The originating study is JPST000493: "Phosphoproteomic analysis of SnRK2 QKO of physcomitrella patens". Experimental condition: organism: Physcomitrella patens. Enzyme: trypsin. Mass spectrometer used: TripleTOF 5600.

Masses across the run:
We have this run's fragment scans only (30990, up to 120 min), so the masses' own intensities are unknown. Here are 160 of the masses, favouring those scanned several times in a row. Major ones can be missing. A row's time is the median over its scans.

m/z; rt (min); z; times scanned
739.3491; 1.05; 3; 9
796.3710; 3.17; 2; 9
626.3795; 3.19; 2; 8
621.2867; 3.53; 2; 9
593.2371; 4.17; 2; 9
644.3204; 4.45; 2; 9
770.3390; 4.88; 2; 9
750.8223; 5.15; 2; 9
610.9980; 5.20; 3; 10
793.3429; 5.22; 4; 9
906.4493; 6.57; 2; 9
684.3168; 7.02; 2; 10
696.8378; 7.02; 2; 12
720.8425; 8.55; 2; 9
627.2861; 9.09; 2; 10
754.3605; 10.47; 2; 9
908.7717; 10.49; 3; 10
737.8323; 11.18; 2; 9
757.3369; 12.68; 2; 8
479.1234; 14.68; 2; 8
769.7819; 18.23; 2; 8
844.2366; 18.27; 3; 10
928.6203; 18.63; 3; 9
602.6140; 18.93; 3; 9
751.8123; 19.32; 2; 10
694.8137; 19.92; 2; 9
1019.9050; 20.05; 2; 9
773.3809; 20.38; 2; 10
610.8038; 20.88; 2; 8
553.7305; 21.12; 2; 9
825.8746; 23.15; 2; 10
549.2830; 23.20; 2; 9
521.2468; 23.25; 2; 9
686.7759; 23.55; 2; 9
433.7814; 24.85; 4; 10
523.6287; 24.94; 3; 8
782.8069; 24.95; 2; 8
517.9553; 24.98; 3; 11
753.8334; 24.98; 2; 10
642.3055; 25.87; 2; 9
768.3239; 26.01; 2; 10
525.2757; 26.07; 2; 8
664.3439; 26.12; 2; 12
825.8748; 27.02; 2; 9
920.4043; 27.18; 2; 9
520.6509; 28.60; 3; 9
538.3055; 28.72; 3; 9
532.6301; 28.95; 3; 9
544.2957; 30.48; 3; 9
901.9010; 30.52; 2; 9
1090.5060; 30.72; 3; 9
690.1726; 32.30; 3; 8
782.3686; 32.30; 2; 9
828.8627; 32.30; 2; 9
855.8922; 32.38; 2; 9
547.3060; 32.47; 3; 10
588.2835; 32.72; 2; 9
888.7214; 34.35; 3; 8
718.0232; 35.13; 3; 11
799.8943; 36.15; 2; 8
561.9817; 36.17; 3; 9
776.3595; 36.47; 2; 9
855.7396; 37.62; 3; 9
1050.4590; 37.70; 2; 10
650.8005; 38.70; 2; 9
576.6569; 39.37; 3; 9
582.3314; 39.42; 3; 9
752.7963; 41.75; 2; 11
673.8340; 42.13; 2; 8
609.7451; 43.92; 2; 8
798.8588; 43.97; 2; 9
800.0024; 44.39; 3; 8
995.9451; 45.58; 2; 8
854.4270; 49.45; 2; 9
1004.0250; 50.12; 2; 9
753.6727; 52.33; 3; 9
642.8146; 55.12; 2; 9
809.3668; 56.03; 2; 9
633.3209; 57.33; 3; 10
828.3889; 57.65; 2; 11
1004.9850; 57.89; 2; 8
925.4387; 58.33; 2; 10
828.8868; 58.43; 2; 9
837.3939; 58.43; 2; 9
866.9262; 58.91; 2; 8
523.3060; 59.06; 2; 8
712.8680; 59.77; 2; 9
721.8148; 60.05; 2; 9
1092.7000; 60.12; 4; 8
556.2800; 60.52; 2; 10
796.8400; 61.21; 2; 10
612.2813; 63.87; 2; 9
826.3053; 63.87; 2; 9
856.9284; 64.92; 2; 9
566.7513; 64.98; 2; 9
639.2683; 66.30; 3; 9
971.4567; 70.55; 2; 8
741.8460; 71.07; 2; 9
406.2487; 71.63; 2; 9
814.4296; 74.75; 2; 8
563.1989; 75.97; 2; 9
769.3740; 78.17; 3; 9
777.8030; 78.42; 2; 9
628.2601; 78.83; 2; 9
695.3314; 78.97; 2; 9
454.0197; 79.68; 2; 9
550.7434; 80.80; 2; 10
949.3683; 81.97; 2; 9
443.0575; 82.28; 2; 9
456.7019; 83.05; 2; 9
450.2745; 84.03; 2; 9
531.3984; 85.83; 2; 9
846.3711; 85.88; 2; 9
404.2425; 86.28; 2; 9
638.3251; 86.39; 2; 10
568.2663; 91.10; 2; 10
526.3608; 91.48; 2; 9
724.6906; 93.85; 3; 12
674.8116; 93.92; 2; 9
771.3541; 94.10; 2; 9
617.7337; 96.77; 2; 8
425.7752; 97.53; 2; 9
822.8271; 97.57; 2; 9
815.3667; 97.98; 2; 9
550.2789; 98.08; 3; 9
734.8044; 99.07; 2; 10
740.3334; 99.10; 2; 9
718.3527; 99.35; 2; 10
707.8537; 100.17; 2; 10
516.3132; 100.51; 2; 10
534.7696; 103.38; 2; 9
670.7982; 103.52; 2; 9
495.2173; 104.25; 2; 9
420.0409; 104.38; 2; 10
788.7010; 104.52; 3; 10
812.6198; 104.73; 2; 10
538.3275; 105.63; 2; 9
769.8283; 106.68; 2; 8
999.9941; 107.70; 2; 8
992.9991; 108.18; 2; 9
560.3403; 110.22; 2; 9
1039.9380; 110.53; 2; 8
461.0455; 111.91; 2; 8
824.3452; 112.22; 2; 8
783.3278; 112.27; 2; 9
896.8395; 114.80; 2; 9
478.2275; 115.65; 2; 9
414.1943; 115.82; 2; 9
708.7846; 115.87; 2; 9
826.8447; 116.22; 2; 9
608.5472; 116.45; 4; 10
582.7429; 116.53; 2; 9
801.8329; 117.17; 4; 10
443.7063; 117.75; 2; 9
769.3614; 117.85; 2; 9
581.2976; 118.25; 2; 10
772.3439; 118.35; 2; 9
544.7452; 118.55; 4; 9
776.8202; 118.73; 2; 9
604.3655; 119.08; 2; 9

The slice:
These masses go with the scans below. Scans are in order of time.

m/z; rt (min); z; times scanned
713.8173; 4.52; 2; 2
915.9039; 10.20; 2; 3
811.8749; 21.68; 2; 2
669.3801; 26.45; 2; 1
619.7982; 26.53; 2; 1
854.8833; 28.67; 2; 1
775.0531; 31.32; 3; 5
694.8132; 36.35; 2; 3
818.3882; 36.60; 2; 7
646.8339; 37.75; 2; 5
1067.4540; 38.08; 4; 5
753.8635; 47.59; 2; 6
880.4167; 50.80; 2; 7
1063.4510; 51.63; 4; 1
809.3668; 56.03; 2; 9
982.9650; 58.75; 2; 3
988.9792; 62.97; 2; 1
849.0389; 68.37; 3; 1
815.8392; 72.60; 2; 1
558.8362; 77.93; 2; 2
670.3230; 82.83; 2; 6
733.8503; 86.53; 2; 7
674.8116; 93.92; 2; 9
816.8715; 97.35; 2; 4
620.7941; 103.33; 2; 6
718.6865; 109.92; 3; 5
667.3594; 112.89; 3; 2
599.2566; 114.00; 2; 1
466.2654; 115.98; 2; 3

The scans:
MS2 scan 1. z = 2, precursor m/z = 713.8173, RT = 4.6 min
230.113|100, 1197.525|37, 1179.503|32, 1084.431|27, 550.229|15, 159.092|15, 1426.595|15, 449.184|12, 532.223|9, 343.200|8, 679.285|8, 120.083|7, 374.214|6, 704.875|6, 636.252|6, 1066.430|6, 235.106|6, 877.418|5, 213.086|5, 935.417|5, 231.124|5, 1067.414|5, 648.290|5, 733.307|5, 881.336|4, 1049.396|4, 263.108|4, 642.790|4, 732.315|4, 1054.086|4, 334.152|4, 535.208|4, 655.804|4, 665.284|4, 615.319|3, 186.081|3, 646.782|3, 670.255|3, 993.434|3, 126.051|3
Fragment matches: 120.083: Imm-F, 159.092: Imm-W, 213.086: y2-NH3, 230.113: y2, 235.106: a2, 343.200: y3, 449.184: b3, 532.223: b4-H2O, 550.229: b4, 615.319: y6, 679.285: b5-H2O, 877.418: y8, 881.336: b7-H2O, 1066.430: b9-H2O, 1067.414: b9-NH3, 1084.431: b9, 1179.503: b10-H2O, 1197.525: b10
Top hit: DFWTFDSNALPN - high

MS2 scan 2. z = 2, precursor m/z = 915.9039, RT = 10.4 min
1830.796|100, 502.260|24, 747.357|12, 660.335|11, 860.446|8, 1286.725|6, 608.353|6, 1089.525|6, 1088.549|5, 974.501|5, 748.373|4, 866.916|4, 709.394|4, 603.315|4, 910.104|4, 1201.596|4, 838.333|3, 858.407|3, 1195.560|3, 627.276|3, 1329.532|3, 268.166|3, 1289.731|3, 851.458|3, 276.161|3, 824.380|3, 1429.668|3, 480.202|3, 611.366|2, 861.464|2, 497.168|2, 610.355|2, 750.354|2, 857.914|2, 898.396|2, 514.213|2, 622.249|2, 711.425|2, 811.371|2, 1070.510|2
Fragment matches: 276.161: y2, 502.260: y4, 603.315: y5, 660.335: y6, 747.357: y7, 860.446: y8, 866.916: parent-H3PO4++, 974.501: y9, 1070.510: y10-H2O, 1088.549: y10, 1201.596: y11, 1329.532: b13, 1830.796: parent
Top hit: FSS(ph)GGNLNNLSGTPETR - low; FS(ph)SGGNLNNLSGTPETR - low
Positional isomers that this scan does not fully resolve.

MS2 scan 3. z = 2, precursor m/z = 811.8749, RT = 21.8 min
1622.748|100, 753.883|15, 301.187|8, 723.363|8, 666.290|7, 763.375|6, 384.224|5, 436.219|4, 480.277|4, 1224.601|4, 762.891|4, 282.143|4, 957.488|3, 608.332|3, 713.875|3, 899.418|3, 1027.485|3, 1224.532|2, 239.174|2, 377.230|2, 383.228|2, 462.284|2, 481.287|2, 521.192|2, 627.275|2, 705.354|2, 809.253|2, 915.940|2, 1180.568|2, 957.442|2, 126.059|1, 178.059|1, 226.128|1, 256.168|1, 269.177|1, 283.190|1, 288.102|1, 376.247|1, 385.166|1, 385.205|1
Fragment matches: 282.143: b3, 301.187: y3, 383.228: internal PSVV, 384.224: y4-H3PO4, 480.277: b5, 608.332: b6, 666.290: y6, 705.354: b7-H2O, 723.363: b7, 762.891: parent-H3PO4++, 1224.532: y11-H2O, 1224.601: b12-H3PO4
Top hit: PPSVVQDSFPST(ph)PGK - high; PPSVVQDSFPS(ph)TPGK - very low
Positional isomers that this scan does not fully resolve.

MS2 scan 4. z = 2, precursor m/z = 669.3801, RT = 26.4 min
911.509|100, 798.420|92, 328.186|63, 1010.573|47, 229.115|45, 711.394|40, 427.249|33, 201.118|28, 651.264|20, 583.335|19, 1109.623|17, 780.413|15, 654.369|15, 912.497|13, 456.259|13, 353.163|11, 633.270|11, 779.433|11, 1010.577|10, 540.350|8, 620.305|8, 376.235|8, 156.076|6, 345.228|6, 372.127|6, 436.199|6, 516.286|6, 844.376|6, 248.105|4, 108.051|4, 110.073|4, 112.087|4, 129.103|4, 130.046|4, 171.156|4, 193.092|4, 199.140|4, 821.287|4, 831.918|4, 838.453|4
Fragment matches: 110.073: Imm-H, 112.087: Imm-R-NH3, 229.115: b2, 328.186: b3, 345.228: y3, 427.249: b4, 456.259: y9++, 540.350: b5, 583.335: y5, 654.369: y6, 711.394: y7, 780.413: y8-H2O, 798.420: y8, 911.509: y9, 1010.573: y10, 1109.623: y11
Top hit: DIVVLSGAHTLGR - very high

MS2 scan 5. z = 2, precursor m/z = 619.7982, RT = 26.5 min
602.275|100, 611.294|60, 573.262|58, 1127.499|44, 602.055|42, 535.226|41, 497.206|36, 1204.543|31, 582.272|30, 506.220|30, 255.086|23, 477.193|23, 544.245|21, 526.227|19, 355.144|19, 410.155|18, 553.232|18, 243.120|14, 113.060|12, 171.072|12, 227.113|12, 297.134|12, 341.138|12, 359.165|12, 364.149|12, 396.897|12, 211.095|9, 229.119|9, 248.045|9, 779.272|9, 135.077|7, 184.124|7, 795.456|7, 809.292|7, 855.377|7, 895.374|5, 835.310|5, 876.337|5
Fragment matches: none made
Top hit: no confident match

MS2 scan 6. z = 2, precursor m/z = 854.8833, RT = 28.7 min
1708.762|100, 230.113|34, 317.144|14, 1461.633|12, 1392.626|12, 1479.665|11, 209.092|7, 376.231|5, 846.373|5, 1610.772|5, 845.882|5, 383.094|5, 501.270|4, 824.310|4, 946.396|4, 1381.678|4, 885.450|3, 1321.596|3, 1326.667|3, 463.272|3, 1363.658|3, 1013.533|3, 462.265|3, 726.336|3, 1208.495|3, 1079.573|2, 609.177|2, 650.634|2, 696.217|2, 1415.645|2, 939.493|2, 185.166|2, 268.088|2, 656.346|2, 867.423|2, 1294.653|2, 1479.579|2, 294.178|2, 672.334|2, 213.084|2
Fragment matches: 213.084: y2-NH3, 230.113: y2, 317.144: y3, 383.094: b3, 501.270: y5, 696.217: b6, 726.336: b7-H3PO4, 824.310: b7, 845.882: parent-H2O++, 846.373: parent-NH3++, 867.423: y8-H2O, 885.450: y8, 1013.533: y9, 1208.495: b10, 1294.653: b12-H3PO4, 1321.596: b11, 1326.667: y12, 1381.678: b13-H3PO4, 1392.626: b12, 1461.633: b13-H2O, 1479.665: b13, 1708.762: parent
Top hit: SQS(ph)PESKPTWLASPN - low; S(ph)QSPESKPTWLASPN - very low
Positional isomers that this scan does not fully resolve.

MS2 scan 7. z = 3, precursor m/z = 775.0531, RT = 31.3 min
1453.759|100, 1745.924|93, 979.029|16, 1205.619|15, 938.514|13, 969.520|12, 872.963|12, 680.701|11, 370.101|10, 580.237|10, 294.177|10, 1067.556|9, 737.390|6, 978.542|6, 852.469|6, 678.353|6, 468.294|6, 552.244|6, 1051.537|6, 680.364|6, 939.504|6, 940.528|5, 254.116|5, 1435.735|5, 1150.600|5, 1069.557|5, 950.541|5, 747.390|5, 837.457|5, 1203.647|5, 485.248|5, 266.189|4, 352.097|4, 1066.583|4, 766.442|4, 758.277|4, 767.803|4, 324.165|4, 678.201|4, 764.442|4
Fragment matches: 352.097: b3-H2O, 370.101: b3, 468.294: y4, 552.244: a5, 580.237: b5, 737.390: y15-NH3++, 764.442: y8, 938.514: y10, 1066.583: y11, 1069.557: y22-H2O++
Top hit: S(ph)TTPIPGVSSLHQSSGPAAPVPR - low; STT(ph)PIPGVSSLHQSSGPAAPVPR - very low; ST(ph)TPIPGVSSLHQSSGPAAPVPR - very low
Positional isomers that this scan does not fully resolve.

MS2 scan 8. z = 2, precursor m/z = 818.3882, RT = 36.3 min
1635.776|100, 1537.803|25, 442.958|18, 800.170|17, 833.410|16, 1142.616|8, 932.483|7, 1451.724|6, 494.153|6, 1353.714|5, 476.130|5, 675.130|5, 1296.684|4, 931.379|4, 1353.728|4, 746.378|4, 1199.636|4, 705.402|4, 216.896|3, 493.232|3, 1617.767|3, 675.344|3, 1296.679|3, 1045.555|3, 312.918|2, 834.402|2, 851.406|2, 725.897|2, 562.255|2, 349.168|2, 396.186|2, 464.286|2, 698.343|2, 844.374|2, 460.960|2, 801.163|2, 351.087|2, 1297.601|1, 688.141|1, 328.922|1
Fragment matches: 396.186: b5, 464.286: internal PGPLV, 493.232: b6, 562.255: y6-H3PO4, 675.344: y7-H3PO4, 705.402: b8, 725.897: y16-H3PO4++, 746.378: y8-H3PO4, 833.410: y9-H3PO4, 931.379: y9, 932.483: y10-H3PO4, 1045.555: b12-H3PO4, 1142.616: y12-H3PO4, 1199.636: y13-H3PO4, 1296.684: y14-H3PO4, 1297.601: y13, 1353.714: y15-H3PO4
Top hit: SPGPGPLVSALS(ph)GSSSR - low; SPGPGPLVSALSGSSS(ph)R - very low; SPGPGPLVSALSGSS(ph)SR - very low; SPGPGPLVSALSGS(ph)SSR - very low
Positional isomers that this scan does not fully resolve.

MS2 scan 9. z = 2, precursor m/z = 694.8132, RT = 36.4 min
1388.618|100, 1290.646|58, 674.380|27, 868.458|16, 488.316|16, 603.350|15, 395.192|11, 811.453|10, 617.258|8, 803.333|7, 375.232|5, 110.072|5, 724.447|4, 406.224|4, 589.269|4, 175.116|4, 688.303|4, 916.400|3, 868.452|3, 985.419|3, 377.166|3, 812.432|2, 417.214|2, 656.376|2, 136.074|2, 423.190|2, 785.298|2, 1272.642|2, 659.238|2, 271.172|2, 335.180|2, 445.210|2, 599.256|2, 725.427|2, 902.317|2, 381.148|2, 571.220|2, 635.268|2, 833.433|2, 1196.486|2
Fragment matches: 110.072: Imm-H, 175.116: y1, 271.172: y2-NH3, 375.232: y3, 381.148: internal GHAD, 406.224: y7++, 423.190: b4-H3PO4, 488.316: y4, 603.350: y5, 617.258: b6-H3PO4, 656.376: y6-H2O, 674.380: y6, 688.303: b7-H3PO4, 803.333: b8-H3PO4, 811.453: y7, 868.458: y8, 916.400: b9-H3PO4, 1196.486: b11-H2O, 1388.618: parent
Top hit: (pyro)-QES(ph)LGHADISLR - very high

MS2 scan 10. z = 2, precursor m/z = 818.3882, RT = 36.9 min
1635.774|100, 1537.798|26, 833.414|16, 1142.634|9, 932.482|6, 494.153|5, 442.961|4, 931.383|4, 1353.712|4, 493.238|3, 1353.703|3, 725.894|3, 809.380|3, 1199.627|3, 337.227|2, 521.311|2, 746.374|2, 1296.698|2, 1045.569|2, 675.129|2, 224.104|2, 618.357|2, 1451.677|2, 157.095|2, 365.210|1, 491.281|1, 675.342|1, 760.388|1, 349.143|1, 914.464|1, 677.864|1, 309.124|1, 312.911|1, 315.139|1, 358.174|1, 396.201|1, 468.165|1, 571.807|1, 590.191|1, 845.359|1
Fragment matches: 157.095: a2, 224.104: b3-H2O, 493.238: b6, 571.807: y12-H3PO4++, 675.342: y7-H3PO4, 725.894: y16-H3PO4++, 746.374: y8-H3PO4, 809.380: parent-H2O++, 833.414: y9-H3PO4, 931.383: y9, 932.482: y10-H3PO4, 1045.569: b12-H3PO4, 1142.634: y12-H3PO4, 1199.627: y13-H3PO4, 1296.698: y14-H3PO4, 1353.712: y15-H3PO4, 1451.677: y15, 1635.774: parent
Top hit: SPGPGPLVSALS(ph)GSSSR - low; SPGPGPLVSALSGSSS(ph)R - very low; SPGPGPLVSALSGSS(ph)SR - very low; SPGPGPLVSALSGS(ph)SSR - very low
Positional isomers that this scan does not fully resolve.

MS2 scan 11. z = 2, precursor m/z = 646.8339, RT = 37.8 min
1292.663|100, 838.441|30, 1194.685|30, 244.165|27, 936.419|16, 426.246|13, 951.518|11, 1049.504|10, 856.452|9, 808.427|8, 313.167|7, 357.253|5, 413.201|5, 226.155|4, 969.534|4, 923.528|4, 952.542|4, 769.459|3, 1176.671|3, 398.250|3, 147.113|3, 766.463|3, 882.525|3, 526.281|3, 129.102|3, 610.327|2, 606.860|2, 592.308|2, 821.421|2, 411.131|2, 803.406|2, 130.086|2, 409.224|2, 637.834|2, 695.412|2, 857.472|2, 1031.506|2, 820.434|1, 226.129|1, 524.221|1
Fragment matches: 129.102: y1-H2O, 130.086: y1-NH3, 147.113: y1, 226.129: b2-H3PO4, 226.155: y2-H2O, 244.165: y2, 313.167: b3-H3PO4, 357.253: y3, 411.131: b3, 413.201: internal PSLD, 426.246: b4-H3PO4, 524.221: b4, 610.327: b6-H3PO4, 637.834: parent-H2O++, 769.459: y7, 838.441: b8-H3PO4, 882.525: y8, 936.419: b8, 951.518: b9-H3PO4, 952.542: y9-NH3, 1031.506: b9-H2O, 1049.504: b9, 1292.663: parent
Top hit: RS(ph)SLPSLDLPK - high; RSS(ph)LPSLDLPK - very low
Positional isomers that this scan does not fully resolve.

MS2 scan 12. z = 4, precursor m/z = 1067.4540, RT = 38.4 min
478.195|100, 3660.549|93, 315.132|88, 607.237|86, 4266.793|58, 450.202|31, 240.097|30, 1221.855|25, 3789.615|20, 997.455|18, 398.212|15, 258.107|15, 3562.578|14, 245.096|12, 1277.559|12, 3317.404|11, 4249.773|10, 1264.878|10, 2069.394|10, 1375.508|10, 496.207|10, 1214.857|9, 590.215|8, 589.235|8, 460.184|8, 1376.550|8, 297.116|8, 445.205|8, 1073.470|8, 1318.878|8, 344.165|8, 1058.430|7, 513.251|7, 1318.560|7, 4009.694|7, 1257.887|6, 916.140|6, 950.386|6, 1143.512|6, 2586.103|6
Fragment matches: 240.097: b2-H2O, 245.096: internal PM(ox), 258.107: b2, 297.116: b3-H2O, 315.132: b3, 344.165: internal PM(ox)V, 398.212: y4, 450.202: a4, 460.184: b4-H2O, 478.195: b4, 496.207: y5-NH3, 513.251: y5, 589.235: b5-H2O, 590.215: b5-NH3, 607.237: b5, 950.386: b8, 997.455: y9, 1277.559: y12-H3PO4, 2069.394: y38++, 2586.103: y24, 3317.404: y31, 3562.578: y34-H3PO4, 3660.549: y34, 3789.615: y35, 4009.694: y37, 4266.793: parent
Top hit: (ac)-SQGYEPM(ox)VTSGEQQTGLTTAESADHIDPNS(ph)PSYHDGGHK - moderate

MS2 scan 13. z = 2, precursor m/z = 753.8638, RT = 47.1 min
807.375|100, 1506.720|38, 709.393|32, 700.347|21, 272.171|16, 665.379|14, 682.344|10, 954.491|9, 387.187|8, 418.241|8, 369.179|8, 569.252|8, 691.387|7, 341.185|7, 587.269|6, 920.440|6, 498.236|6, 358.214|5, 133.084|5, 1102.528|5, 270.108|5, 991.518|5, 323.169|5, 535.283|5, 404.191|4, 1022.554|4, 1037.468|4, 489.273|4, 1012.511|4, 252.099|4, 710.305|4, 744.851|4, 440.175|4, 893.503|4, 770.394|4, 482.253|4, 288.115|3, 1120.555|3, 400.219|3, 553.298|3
Fragment matches: 270.108: b3-H2O, 272.171: y2, 288.115: b3, 369.179: b4-H2O, 387.187: b4, 404.191: y7++, 569.252: b6-H2O, 587.269: b6, 682.344: b7-H2O, 700.347: b7, 709.393: y7-H3PO4, 744.851: parent-H2O++, 807.375: y7, 893.503: y9-H3PO4, 1022.554: y10-H3PO4, 1102.528: y10-H2O, 1120.555: y10, 1506.720: parent
Top hit: EASVEAIPGLTS(ph)PR - high

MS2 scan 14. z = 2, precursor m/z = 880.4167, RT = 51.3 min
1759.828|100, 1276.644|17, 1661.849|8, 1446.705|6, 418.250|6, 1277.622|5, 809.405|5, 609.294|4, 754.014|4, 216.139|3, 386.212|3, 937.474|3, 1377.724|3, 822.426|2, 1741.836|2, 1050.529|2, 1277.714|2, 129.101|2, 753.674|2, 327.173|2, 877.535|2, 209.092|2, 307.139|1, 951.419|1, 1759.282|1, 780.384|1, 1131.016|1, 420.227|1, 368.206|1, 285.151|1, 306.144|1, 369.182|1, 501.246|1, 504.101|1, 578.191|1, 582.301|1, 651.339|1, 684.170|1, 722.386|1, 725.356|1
Fragment matches: 285.151: b3-H3PO4, 609.294: y5, 722.386: y6, 809.405: y7, 937.474: y8, 951.419: b8, 1276.644: y11, 1377.724: y12, 1446.705: y13-H3PO4, 1759.828: parent
Top hit: SKS(ph)TPELQSLGETFR - moderate; SKST(ph)PELQSLGETFR - very low; S(ph)KSTPELQSLGETFR - very low
Positional isomers that this scan does not fully resolve.

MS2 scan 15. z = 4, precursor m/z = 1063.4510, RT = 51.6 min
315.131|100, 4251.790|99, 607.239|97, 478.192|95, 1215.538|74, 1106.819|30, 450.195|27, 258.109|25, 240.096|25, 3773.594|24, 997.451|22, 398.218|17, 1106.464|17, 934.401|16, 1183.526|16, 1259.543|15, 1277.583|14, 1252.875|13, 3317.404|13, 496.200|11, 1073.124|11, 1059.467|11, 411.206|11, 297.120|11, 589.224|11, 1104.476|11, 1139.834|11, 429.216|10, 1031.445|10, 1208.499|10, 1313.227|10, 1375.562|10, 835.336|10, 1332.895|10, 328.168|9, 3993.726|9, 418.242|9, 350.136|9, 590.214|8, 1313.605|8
Fragment matches: 240.096: b2-H2O, 258.109: b2, 297.120: b3-H2O, 315.131: b3, 328.168: internal PMV, 350.136: internal GYE, 398.218: y4, 429.216: internal PMVT, 478.192: b4, 589.224: b5-H2O, 590.214: b5-NH3, 607.239: b5, 835.336: b7, 934.401: b8, 997.451: y9, 1104.476: b10-H2O, 1106.464: y31+++, 1208.499: y22++, 1215.538: y34+++, 1277.583: y12-H3PO4, 1375.562: y12, 3317.404: y31, 3773.594: y35, 3993.726: y37
Top hit: (ac)-SQGYEPMVTSGEQQTGLTTAESADHIDPNS(ph)PSYHDGGHK - high

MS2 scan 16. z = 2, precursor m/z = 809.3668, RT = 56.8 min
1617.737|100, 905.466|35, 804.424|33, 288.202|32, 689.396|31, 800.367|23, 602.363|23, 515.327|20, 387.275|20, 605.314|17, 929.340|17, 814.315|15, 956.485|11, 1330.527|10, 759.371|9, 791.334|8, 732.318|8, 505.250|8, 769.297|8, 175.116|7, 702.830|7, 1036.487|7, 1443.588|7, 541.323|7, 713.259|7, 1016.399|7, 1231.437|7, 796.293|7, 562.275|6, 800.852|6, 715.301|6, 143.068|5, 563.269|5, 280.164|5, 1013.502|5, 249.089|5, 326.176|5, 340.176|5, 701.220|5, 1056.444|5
Fragment matches: 175.116: y1, 288.202: y2, 387.275: y3, 505.250: b4, 515.327: y4, 562.275: b5, 602.363: y5, 689.396: y6, 713.259: b6, 796.293: b7-H2O, 800.367: parent-H2O++, 800.852: parent-NH3++, 804.424: y7, 814.315: b7, 905.466: y8, 929.340: b8, 1056.444: y9, 1231.437: b11, 1330.527: b12, 1443.588: b13
Top hit: LPM(ox)FGC(triox)TDSSQVLR - high

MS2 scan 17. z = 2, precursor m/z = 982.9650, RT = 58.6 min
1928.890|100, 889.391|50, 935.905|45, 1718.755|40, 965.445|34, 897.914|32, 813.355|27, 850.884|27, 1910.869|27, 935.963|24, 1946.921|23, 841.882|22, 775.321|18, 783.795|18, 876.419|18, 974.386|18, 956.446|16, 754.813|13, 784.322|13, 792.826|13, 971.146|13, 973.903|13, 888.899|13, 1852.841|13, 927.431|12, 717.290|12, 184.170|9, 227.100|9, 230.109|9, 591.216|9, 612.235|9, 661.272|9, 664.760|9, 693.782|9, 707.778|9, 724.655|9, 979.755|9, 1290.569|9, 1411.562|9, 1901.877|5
Fragment matches: none made
Top hit: unknown

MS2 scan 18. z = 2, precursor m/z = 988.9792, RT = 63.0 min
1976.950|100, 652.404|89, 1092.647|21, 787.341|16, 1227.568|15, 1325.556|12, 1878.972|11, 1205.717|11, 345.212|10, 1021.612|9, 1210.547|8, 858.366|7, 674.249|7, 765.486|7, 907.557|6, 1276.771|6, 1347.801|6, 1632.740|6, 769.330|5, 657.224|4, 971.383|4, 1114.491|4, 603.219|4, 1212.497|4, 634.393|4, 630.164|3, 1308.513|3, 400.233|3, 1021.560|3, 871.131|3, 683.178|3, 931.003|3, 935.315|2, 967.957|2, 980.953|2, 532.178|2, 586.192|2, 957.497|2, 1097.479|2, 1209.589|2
Fragment matches: 345.212: y3, 532.178: b5-H3PO4, 603.219: b6-H3PO4, 630.164: b5, 634.393: y6-H2O, 652.404: y6, 674.249: b7-H3PO4, 683.178: b6-H2O, 765.486: y7, 787.341: b8-H3PO4, 858.366: b9-H3PO4, 907.557: y9, 1021.612: y10, 1092.647: y11, 1114.491: b12-H3PO4, 1205.717: y12, 1227.568: b13-H3PO4, 1276.771: y13, 1308.513: b13-NH3, 1325.556: b13, 1347.801: y14, 1632.740: b16, 1976.950: parent
Top hit: S(ph)SNNM(ox)AAIANAALPPLPTK - moderate; SS(ph)NNM(ox)AAIANAALPPLPTK - very low
Positional isomers that this scan does not fully resolve.

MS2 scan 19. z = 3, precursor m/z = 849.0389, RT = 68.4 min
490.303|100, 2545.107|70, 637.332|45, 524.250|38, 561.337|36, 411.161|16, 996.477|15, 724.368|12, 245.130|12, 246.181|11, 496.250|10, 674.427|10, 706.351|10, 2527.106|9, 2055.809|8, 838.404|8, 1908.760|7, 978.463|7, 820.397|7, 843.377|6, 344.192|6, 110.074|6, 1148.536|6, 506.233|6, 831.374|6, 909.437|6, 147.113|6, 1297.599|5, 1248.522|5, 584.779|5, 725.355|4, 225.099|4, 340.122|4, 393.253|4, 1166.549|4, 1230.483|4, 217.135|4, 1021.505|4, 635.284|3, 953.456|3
Fragment matches: 110.074: Imm-H, 147.113: y1, 246.181: y2, 393.253: y3, 490.303: y4, 561.337: y5, 674.427: y6, 843.377: parent-NH3+++, 2055.809: b18, 2545.107: parent
Top hit: S(ph)HEDTIISNASC(cam)TTNC(cam)LAPFVK - very low; SHEDT(ph)IISNASC(cam)TTNC(cam)LAPFVK - very low; SHEDTIISNASC(cam)TT(ph)NC(cam)LAPFVK - very low; SHEDTIIS(ph)NASC(cam)TTNC(cam)LAPFVK - very low
Positional isomers that this scan does not fully resolve.

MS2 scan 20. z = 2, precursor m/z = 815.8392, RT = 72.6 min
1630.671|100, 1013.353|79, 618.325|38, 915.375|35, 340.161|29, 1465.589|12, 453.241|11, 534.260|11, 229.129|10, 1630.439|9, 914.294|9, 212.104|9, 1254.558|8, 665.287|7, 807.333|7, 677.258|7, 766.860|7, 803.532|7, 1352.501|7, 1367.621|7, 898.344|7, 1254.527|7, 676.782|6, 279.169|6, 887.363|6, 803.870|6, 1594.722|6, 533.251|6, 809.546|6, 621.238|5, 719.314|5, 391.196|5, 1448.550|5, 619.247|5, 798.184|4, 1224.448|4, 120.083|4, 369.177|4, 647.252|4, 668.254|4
Fragment matches: 120.083: Imm-F, 212.104: internal PN, 279.169: y2, 340.161: internal PNQ, 453.241: internal PNQL, 618.325: y5, 668.254: b11-NH3++, 766.860: parent-H3PO4++, 807.333: parent-NH3++, 914.294: b7, 915.375: b8-H3PO4, 1013.353: b8, 1224.448: b10, 1254.527: b11-H3PO4, 1352.501: b11, 1367.621: b12-H3PO4, 1448.550: b12-NH3, 1465.589: b12, 1630.671: parent
Top hit: SYS(ph)NMHNVPNQLF - low; S(ph)YSNMHNVPNQLF - low
Positional isomers that this scan does not fully resolve.

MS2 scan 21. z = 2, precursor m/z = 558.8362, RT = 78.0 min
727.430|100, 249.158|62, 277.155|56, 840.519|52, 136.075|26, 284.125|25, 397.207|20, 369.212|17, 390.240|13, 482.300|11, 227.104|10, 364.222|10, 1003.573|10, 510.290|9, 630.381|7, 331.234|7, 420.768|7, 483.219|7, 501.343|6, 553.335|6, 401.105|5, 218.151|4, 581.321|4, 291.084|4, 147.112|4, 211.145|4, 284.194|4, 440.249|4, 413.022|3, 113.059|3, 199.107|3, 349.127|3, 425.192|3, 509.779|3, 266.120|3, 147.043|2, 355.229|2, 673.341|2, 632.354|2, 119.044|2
Fragment matches: 136.075: Imm-Y, 147.112: y1, 199.107: internal PE-CO, 211.145: internal LP, 218.151: y2, 227.104: internal PE, 249.158: a2, 277.155: b2, 284.125: internal PEG, 284.194: internal GLL, 331.234: y3, 364.222: y7++, 390.240: b3, 397.207: internal LPEG, 420.768: y8++, 501.343: y5, 510.290: internal PEGLL, 630.381: y6, 727.430: y7, 840.519: y8, 1003.573: y9
Top hit: IYLPEGLLAK - very high

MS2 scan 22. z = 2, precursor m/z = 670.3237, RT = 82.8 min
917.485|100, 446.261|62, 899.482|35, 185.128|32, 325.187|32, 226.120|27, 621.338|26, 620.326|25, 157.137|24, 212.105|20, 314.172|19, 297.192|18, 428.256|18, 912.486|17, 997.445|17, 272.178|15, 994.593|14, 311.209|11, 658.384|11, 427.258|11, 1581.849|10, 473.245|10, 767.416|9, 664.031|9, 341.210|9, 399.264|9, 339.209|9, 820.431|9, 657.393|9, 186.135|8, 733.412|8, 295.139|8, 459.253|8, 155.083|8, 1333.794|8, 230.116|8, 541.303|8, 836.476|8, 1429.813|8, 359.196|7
Fragment matches: 212.105: b3-H3PO4, 272.178: y2, 325.187: b4-H3PO4, 459.253: y9++, 473.245: y5, 620.326: y6, 621.338: parent-H3PO4++, 733.412: y7, 820.431: y8, 899.482: y9-H2O, 917.485: y9
Top hit: AAS(ph)LPSLFGGSPR - very high

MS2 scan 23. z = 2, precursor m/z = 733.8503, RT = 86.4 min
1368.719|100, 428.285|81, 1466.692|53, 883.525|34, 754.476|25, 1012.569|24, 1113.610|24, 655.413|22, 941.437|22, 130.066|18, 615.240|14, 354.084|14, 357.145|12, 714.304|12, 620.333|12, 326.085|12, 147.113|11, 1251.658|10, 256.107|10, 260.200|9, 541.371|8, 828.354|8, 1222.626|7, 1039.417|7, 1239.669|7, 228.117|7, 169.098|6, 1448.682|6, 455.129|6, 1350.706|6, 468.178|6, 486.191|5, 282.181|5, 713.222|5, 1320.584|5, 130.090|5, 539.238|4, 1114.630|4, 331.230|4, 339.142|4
Fragment matches: 147.113: y1, 169.098: internal PA, 256.107: b2-H3PO4, 260.200: y2, 282.181: internal LPA, 326.085: a2, 331.230: y3, 354.084: b2, 428.285: y4, 455.129: b3, 486.191: b4-H3PO4, 541.371: y5, 615.240: b5-H3PO4, 655.413: y6, 713.222: b5, 714.304: b6-H3PO4, 754.476: y7, 828.354: b7-H3PO4, 883.525: y8, 941.437: b8-H3PO4, 1012.569: y9, 1039.417: b8, 1113.610: y10, 1222.626: b11-H3PO4, 1320.584: b11, 1466.692: parent
Top hit: S(ph)WTEEVNLPAIK - very high

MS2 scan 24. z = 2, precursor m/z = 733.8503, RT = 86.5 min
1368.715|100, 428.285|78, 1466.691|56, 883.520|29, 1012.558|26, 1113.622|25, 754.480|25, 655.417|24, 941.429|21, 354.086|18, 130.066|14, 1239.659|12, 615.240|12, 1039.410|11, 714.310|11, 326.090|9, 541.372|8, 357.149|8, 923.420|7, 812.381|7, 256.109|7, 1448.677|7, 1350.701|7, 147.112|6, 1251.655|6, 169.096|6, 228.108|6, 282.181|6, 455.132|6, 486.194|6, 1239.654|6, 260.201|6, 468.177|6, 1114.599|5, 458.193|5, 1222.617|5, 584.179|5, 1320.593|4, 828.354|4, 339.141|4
Same precursor as scan 23 and at about the same time. The peaks in common include that scan's y2, y4, y5, y6, y7, y8, y9 and y10.
Fragment matches: 147.112: y1, 169.096: internal PA, 256.109: b2-H3PO4, 260.201: y2, 282.181: internal LPA, 326.090: a2, 354.086: b2, 357.149: b3-H3PO4, 428.285: y4, 455.132: b3, 486.194: b4-H3PO4, 541.372: y5, 584.179: b4, 615.240: b5-H3PO4, 655.417: y6, 714.310: b6-H3PO4, 754.480: y7, 828.354: b7-H3PO4, 883.520: y8, 941.429: b8-H3PO4, 1012.558: y9, 1039.410: b8, 1113.622: y10, 1222.617: b11-H3PO4, 1320.593: b11, 1466.691: parent
Top hit: S(ph)WTEEVNLPAIK - very high

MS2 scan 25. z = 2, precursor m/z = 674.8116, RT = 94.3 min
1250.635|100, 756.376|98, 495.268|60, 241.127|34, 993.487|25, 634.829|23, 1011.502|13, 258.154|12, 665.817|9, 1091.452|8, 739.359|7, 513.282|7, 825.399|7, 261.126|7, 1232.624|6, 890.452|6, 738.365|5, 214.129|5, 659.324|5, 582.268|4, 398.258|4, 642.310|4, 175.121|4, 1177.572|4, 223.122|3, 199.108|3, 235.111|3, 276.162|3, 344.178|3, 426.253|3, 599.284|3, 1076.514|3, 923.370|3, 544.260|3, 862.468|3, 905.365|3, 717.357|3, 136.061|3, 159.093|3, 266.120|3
Fragment matches: 159.093: Imm-W, 175.121: y1, 241.127: b2-NH3, 258.154: b2, 344.178: y2-NH3, 426.253: b4, 495.268: b5-H3PO4, 544.260: y4-H2O, 582.268: internal PPSNW, 642.310: y5-NH3, 659.324: y5, 665.817: parent-H2O++, 738.365: y6-H2O, 739.359: y6-NH3, 756.376: y6, 825.399: y7-H3PO4, 890.452: b9-H3PO4, 905.365: y7-H2O, 923.370: y7, 993.487: y9-H3PO4, 1076.514: b10-H3PO4, 1091.452: y9
Top hit: TRPAS(ph)PPSNWR - very high

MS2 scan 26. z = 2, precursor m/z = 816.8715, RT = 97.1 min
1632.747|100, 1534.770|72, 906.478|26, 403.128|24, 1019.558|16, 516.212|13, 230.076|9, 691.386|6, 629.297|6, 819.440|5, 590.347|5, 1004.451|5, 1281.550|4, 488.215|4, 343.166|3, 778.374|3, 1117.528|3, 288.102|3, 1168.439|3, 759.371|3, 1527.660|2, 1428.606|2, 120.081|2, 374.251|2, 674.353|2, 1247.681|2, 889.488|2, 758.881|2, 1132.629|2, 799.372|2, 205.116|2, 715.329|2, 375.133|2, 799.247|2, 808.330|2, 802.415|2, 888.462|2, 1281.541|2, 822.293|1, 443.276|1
Fragment matches: 120.081: Imm-F, 288.102: b2, 374.251: y3, 375.133: a3, 403.128: b3, 443.276: y4-H3PO4, 488.215: a4, 516.212: b4, 590.347: y5-H3PO4, 629.297: b5, 691.386: y6-H3PO4, 819.440: y7-H3PO4, 906.478: y8-H3PO4, 1004.451: y8, 1019.558: y9-H3PO4, 1117.528: y9, 1247.681: y11-H3PO4, 1632.747: parent
Top hit: (ac)-MNDLLSQTFS(ph)ARK - high

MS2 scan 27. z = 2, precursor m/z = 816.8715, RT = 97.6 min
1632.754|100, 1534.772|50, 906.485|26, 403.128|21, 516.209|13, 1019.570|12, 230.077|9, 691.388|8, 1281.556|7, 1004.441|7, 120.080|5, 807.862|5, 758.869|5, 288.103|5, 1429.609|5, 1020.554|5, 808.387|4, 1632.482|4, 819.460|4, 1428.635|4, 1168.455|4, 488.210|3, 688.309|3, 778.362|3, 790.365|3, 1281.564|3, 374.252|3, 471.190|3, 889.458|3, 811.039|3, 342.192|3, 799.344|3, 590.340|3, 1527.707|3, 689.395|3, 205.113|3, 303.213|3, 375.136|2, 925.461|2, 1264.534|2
The same precursor as scan 26. Shared peaks include scan 26's b2, b3, b4, y3 and y8.
Fragment matches: 120.080: Imm-F, 288.103: b2, 303.213: y2, 374.252: y3, 375.136: a3, 403.128: b3, 516.209: b4, 590.340: y5-H3PO4, 688.309: y5, 691.388: y6-H3PO4, 807.862: parent-H2O++, 819.460: y7-H3PO4, 906.485: y8-H3PO4, 1004.441: y8, 1019.570: y9-H3PO4
Top hit: (ac)-MNDLLSQTFS(ph)ARK - high

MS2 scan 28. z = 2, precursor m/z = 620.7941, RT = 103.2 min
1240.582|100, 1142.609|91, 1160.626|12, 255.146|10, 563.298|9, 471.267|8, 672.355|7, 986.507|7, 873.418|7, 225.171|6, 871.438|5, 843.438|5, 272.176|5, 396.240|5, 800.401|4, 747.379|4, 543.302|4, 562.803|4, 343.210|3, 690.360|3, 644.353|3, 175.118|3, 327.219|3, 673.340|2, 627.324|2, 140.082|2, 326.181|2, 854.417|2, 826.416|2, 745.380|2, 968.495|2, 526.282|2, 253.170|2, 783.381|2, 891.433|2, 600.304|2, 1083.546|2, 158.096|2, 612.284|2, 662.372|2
Fragment matches: 158.096: y1-NH3, 175.118: y1, 253.170: b2-NH3, 255.146: y2-NH3, 272.176: y2, 326.181: y3-NH3, 327.219: b3, 343.210: y3, 396.240: b4-H3PO4, 471.267: y4, 543.302: b5-H3PO4, 600.304: y5, 612.284: parent-NH3++, 672.355: b6-H3PO4, 747.379: y6, 800.401: b7-H3PO4, 871.438: b8-H3PO4, 873.418: y8-H3PO4, 968.495: b9-H3PO4, 986.507: y9-H3PO4, 1240.582: parent
Top hit: RLGS(ph)FEQAPR - very high

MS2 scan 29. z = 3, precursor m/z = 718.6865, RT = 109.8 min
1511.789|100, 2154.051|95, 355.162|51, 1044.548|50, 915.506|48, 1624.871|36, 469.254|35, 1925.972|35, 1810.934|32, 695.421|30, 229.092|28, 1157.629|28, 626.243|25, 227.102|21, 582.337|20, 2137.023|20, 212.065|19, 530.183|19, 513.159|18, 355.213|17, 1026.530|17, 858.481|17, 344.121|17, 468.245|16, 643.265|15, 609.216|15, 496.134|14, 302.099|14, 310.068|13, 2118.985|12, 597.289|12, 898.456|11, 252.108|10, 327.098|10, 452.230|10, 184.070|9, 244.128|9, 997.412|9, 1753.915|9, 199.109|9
Fragment matches: 199.109: internal PE-CO, 212.065: b2-NH3, 227.102: internal PE, 229.092: b2, 252.108: internal NH, 302.099: internal DGE, 327.098: b3-NH3, 344.121: b3, 355.162: internal PEQ, 355.213: y3, 452.230: y4-NH3, 468.245: internal LPEQ, 469.254: y4, 513.159: b5-NH3, 530.183: b5, 582.337: y5, 597.289: internal PEQLE, 626.243: b6-NH3, 643.265: b6, 695.421: y6, 858.481: y7, 915.506: y8, 997.412: b9, 1026.530: y9-H2O, 1044.548: y9, 1157.629: y10, 1511.789: y13, 1624.871: y14, 1753.915: y15, 1810.934: y16, 1925.972: y17, 2154.051: parent
Top hit: NNDGELPEQLEGYLINHAK - very high

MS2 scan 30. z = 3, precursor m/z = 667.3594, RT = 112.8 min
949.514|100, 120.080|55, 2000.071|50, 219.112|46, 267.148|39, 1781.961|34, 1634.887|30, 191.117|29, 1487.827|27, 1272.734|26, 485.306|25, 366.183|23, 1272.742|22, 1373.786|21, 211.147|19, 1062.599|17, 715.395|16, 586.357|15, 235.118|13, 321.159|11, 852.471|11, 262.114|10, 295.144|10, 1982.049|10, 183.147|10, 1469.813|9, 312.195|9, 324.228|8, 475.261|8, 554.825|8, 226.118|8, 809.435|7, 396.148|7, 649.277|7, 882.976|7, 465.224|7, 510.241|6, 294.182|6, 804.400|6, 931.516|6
Fragment matches: 120.080: Imm-F, 191.117: a2, 211.147: internal PL, 219.112: b2, 226.118: internal PAG, 235.118: internal PH, 267.148: internal FF-CO, 294.182: internal TPL-H2O, 295.144: internal FF, 312.195: internal TPL, 324.228: internal PLL, 366.183: b3, 475.261: y9++, 485.306: y5, 586.357: y6, 715.395: y7, 809.435: y15-NH3++, 852.471: y8, 882.976: y16-NH3++, 949.514: y9, 1062.599: y10, 1272.734: y12, 1373.786: y13, 1469.813: y14-H2O, 1487.827: y14, 1634.887: y15, 1781.961: y16, 2000.071: parent
Top hit: AFFFNTPLLPHETPAGLK - very high

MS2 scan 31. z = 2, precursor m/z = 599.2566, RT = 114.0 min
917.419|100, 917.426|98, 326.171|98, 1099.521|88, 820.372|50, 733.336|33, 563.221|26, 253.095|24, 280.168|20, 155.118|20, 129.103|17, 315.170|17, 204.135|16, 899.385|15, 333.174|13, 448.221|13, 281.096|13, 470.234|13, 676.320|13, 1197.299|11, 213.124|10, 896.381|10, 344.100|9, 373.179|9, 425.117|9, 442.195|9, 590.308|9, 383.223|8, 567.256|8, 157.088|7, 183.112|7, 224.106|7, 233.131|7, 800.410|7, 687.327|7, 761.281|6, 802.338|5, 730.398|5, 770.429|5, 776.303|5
Fragment matches: 129.103: y1-H2O, 183.112: b2-H3PO4, 204.135: y2, 253.095: a2, 280.168: b3-H3PO4, 315.170: y3-H2O, 333.174: y3, 563.221: y5, 676.320: y6, 733.336: y7, 820.372: y8, 917.419: y9
Top hit: S(ph)LPSGLDDEGK - very high

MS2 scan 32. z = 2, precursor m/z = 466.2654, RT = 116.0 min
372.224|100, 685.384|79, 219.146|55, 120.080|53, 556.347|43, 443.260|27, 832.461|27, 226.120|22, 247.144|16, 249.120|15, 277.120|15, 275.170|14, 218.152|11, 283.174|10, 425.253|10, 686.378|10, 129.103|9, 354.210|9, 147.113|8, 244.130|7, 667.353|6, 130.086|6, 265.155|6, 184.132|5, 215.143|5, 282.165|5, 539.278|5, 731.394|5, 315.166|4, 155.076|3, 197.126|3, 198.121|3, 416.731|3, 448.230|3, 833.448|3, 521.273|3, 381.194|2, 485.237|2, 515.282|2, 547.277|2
Fragment matches: 120.080: Imm-F, 129.103: y1-H2O, 130.086: y1-NH3, 147.113: y1, 218.152: y2, 219.146: a2, 226.120: internal APG, 247.144: b2, 275.170: y3, 277.120: internal FE, 372.224: y4, 416.731: y8++, 443.260: y5, 556.347: y6, 685.384: y7, 832.461: y8
Top hit: VFEIAPGAK - very high

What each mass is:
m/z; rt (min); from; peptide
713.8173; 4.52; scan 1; DFWTFDSNALPN
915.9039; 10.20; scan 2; FSS(ph)GGNLNNLSGTPETR (site uncertain)
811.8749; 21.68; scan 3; PPSVVQDSFPST(ph)PGK (site uncertain)
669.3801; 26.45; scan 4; DIVVLSGAHTLGR
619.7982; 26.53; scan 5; not assigned
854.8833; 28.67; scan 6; SQS(ph)PESKPTWLASPN (site uncertain)
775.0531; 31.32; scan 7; S(ph)TTPIPGVSSLHQSSGPAAPVPR (site uncertain)
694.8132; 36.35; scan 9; (pyro)-QES(ph)LGHADISLR
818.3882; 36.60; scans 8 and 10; SPGPGPLVSALS(ph)GSSSR (site uncertain)
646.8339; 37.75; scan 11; RS(ph)SLPSLDLPK (site uncertain)
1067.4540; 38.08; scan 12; (ac)-SQGYEPM(ox)VTSGEQQTGLTTAESADHIDPNS(ph)PSYHDGGHK (uncertain)
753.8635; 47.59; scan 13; EASVEAIPGLTS(ph)PR
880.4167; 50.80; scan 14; SKS(ph)TPELQSLGETFR (site uncertain)
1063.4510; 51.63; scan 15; (ac)-SQGYEPMVTSGEQQTGLTTAESADHIDPNS(ph)PSYHDGGHK
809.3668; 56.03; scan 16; LPM(ox)FGC(triox)TDSSQVLR
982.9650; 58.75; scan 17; not assigned
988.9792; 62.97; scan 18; S(ph)SNNM(ox)AAIANAALPPLPTK (site uncertain)
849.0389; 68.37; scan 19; S(ph)HEDTIISNASC(cam)TTNC(cam)LAPFVK (only a guess)
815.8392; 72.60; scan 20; SYS(ph)NMHNVPNQLF (only a guess)
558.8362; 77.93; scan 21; IYLPEGLLAK
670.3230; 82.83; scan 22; AAS(ph)LPSLFGGSPR
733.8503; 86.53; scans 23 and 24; S(ph)WTEEVNLPAIK
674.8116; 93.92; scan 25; TRPAS(ph)PPSNWR
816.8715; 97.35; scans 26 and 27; (ac)-MNDLLSQTFS(ph)ARK
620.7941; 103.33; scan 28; RLGS(ph)FEQAPR
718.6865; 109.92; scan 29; NNDGELPEQLEGYLINHAK
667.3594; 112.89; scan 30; AFFFNTPLLPHETPAGLK
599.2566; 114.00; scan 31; S(ph)LPSGLDDEGK
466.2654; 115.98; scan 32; VFEIAPGAK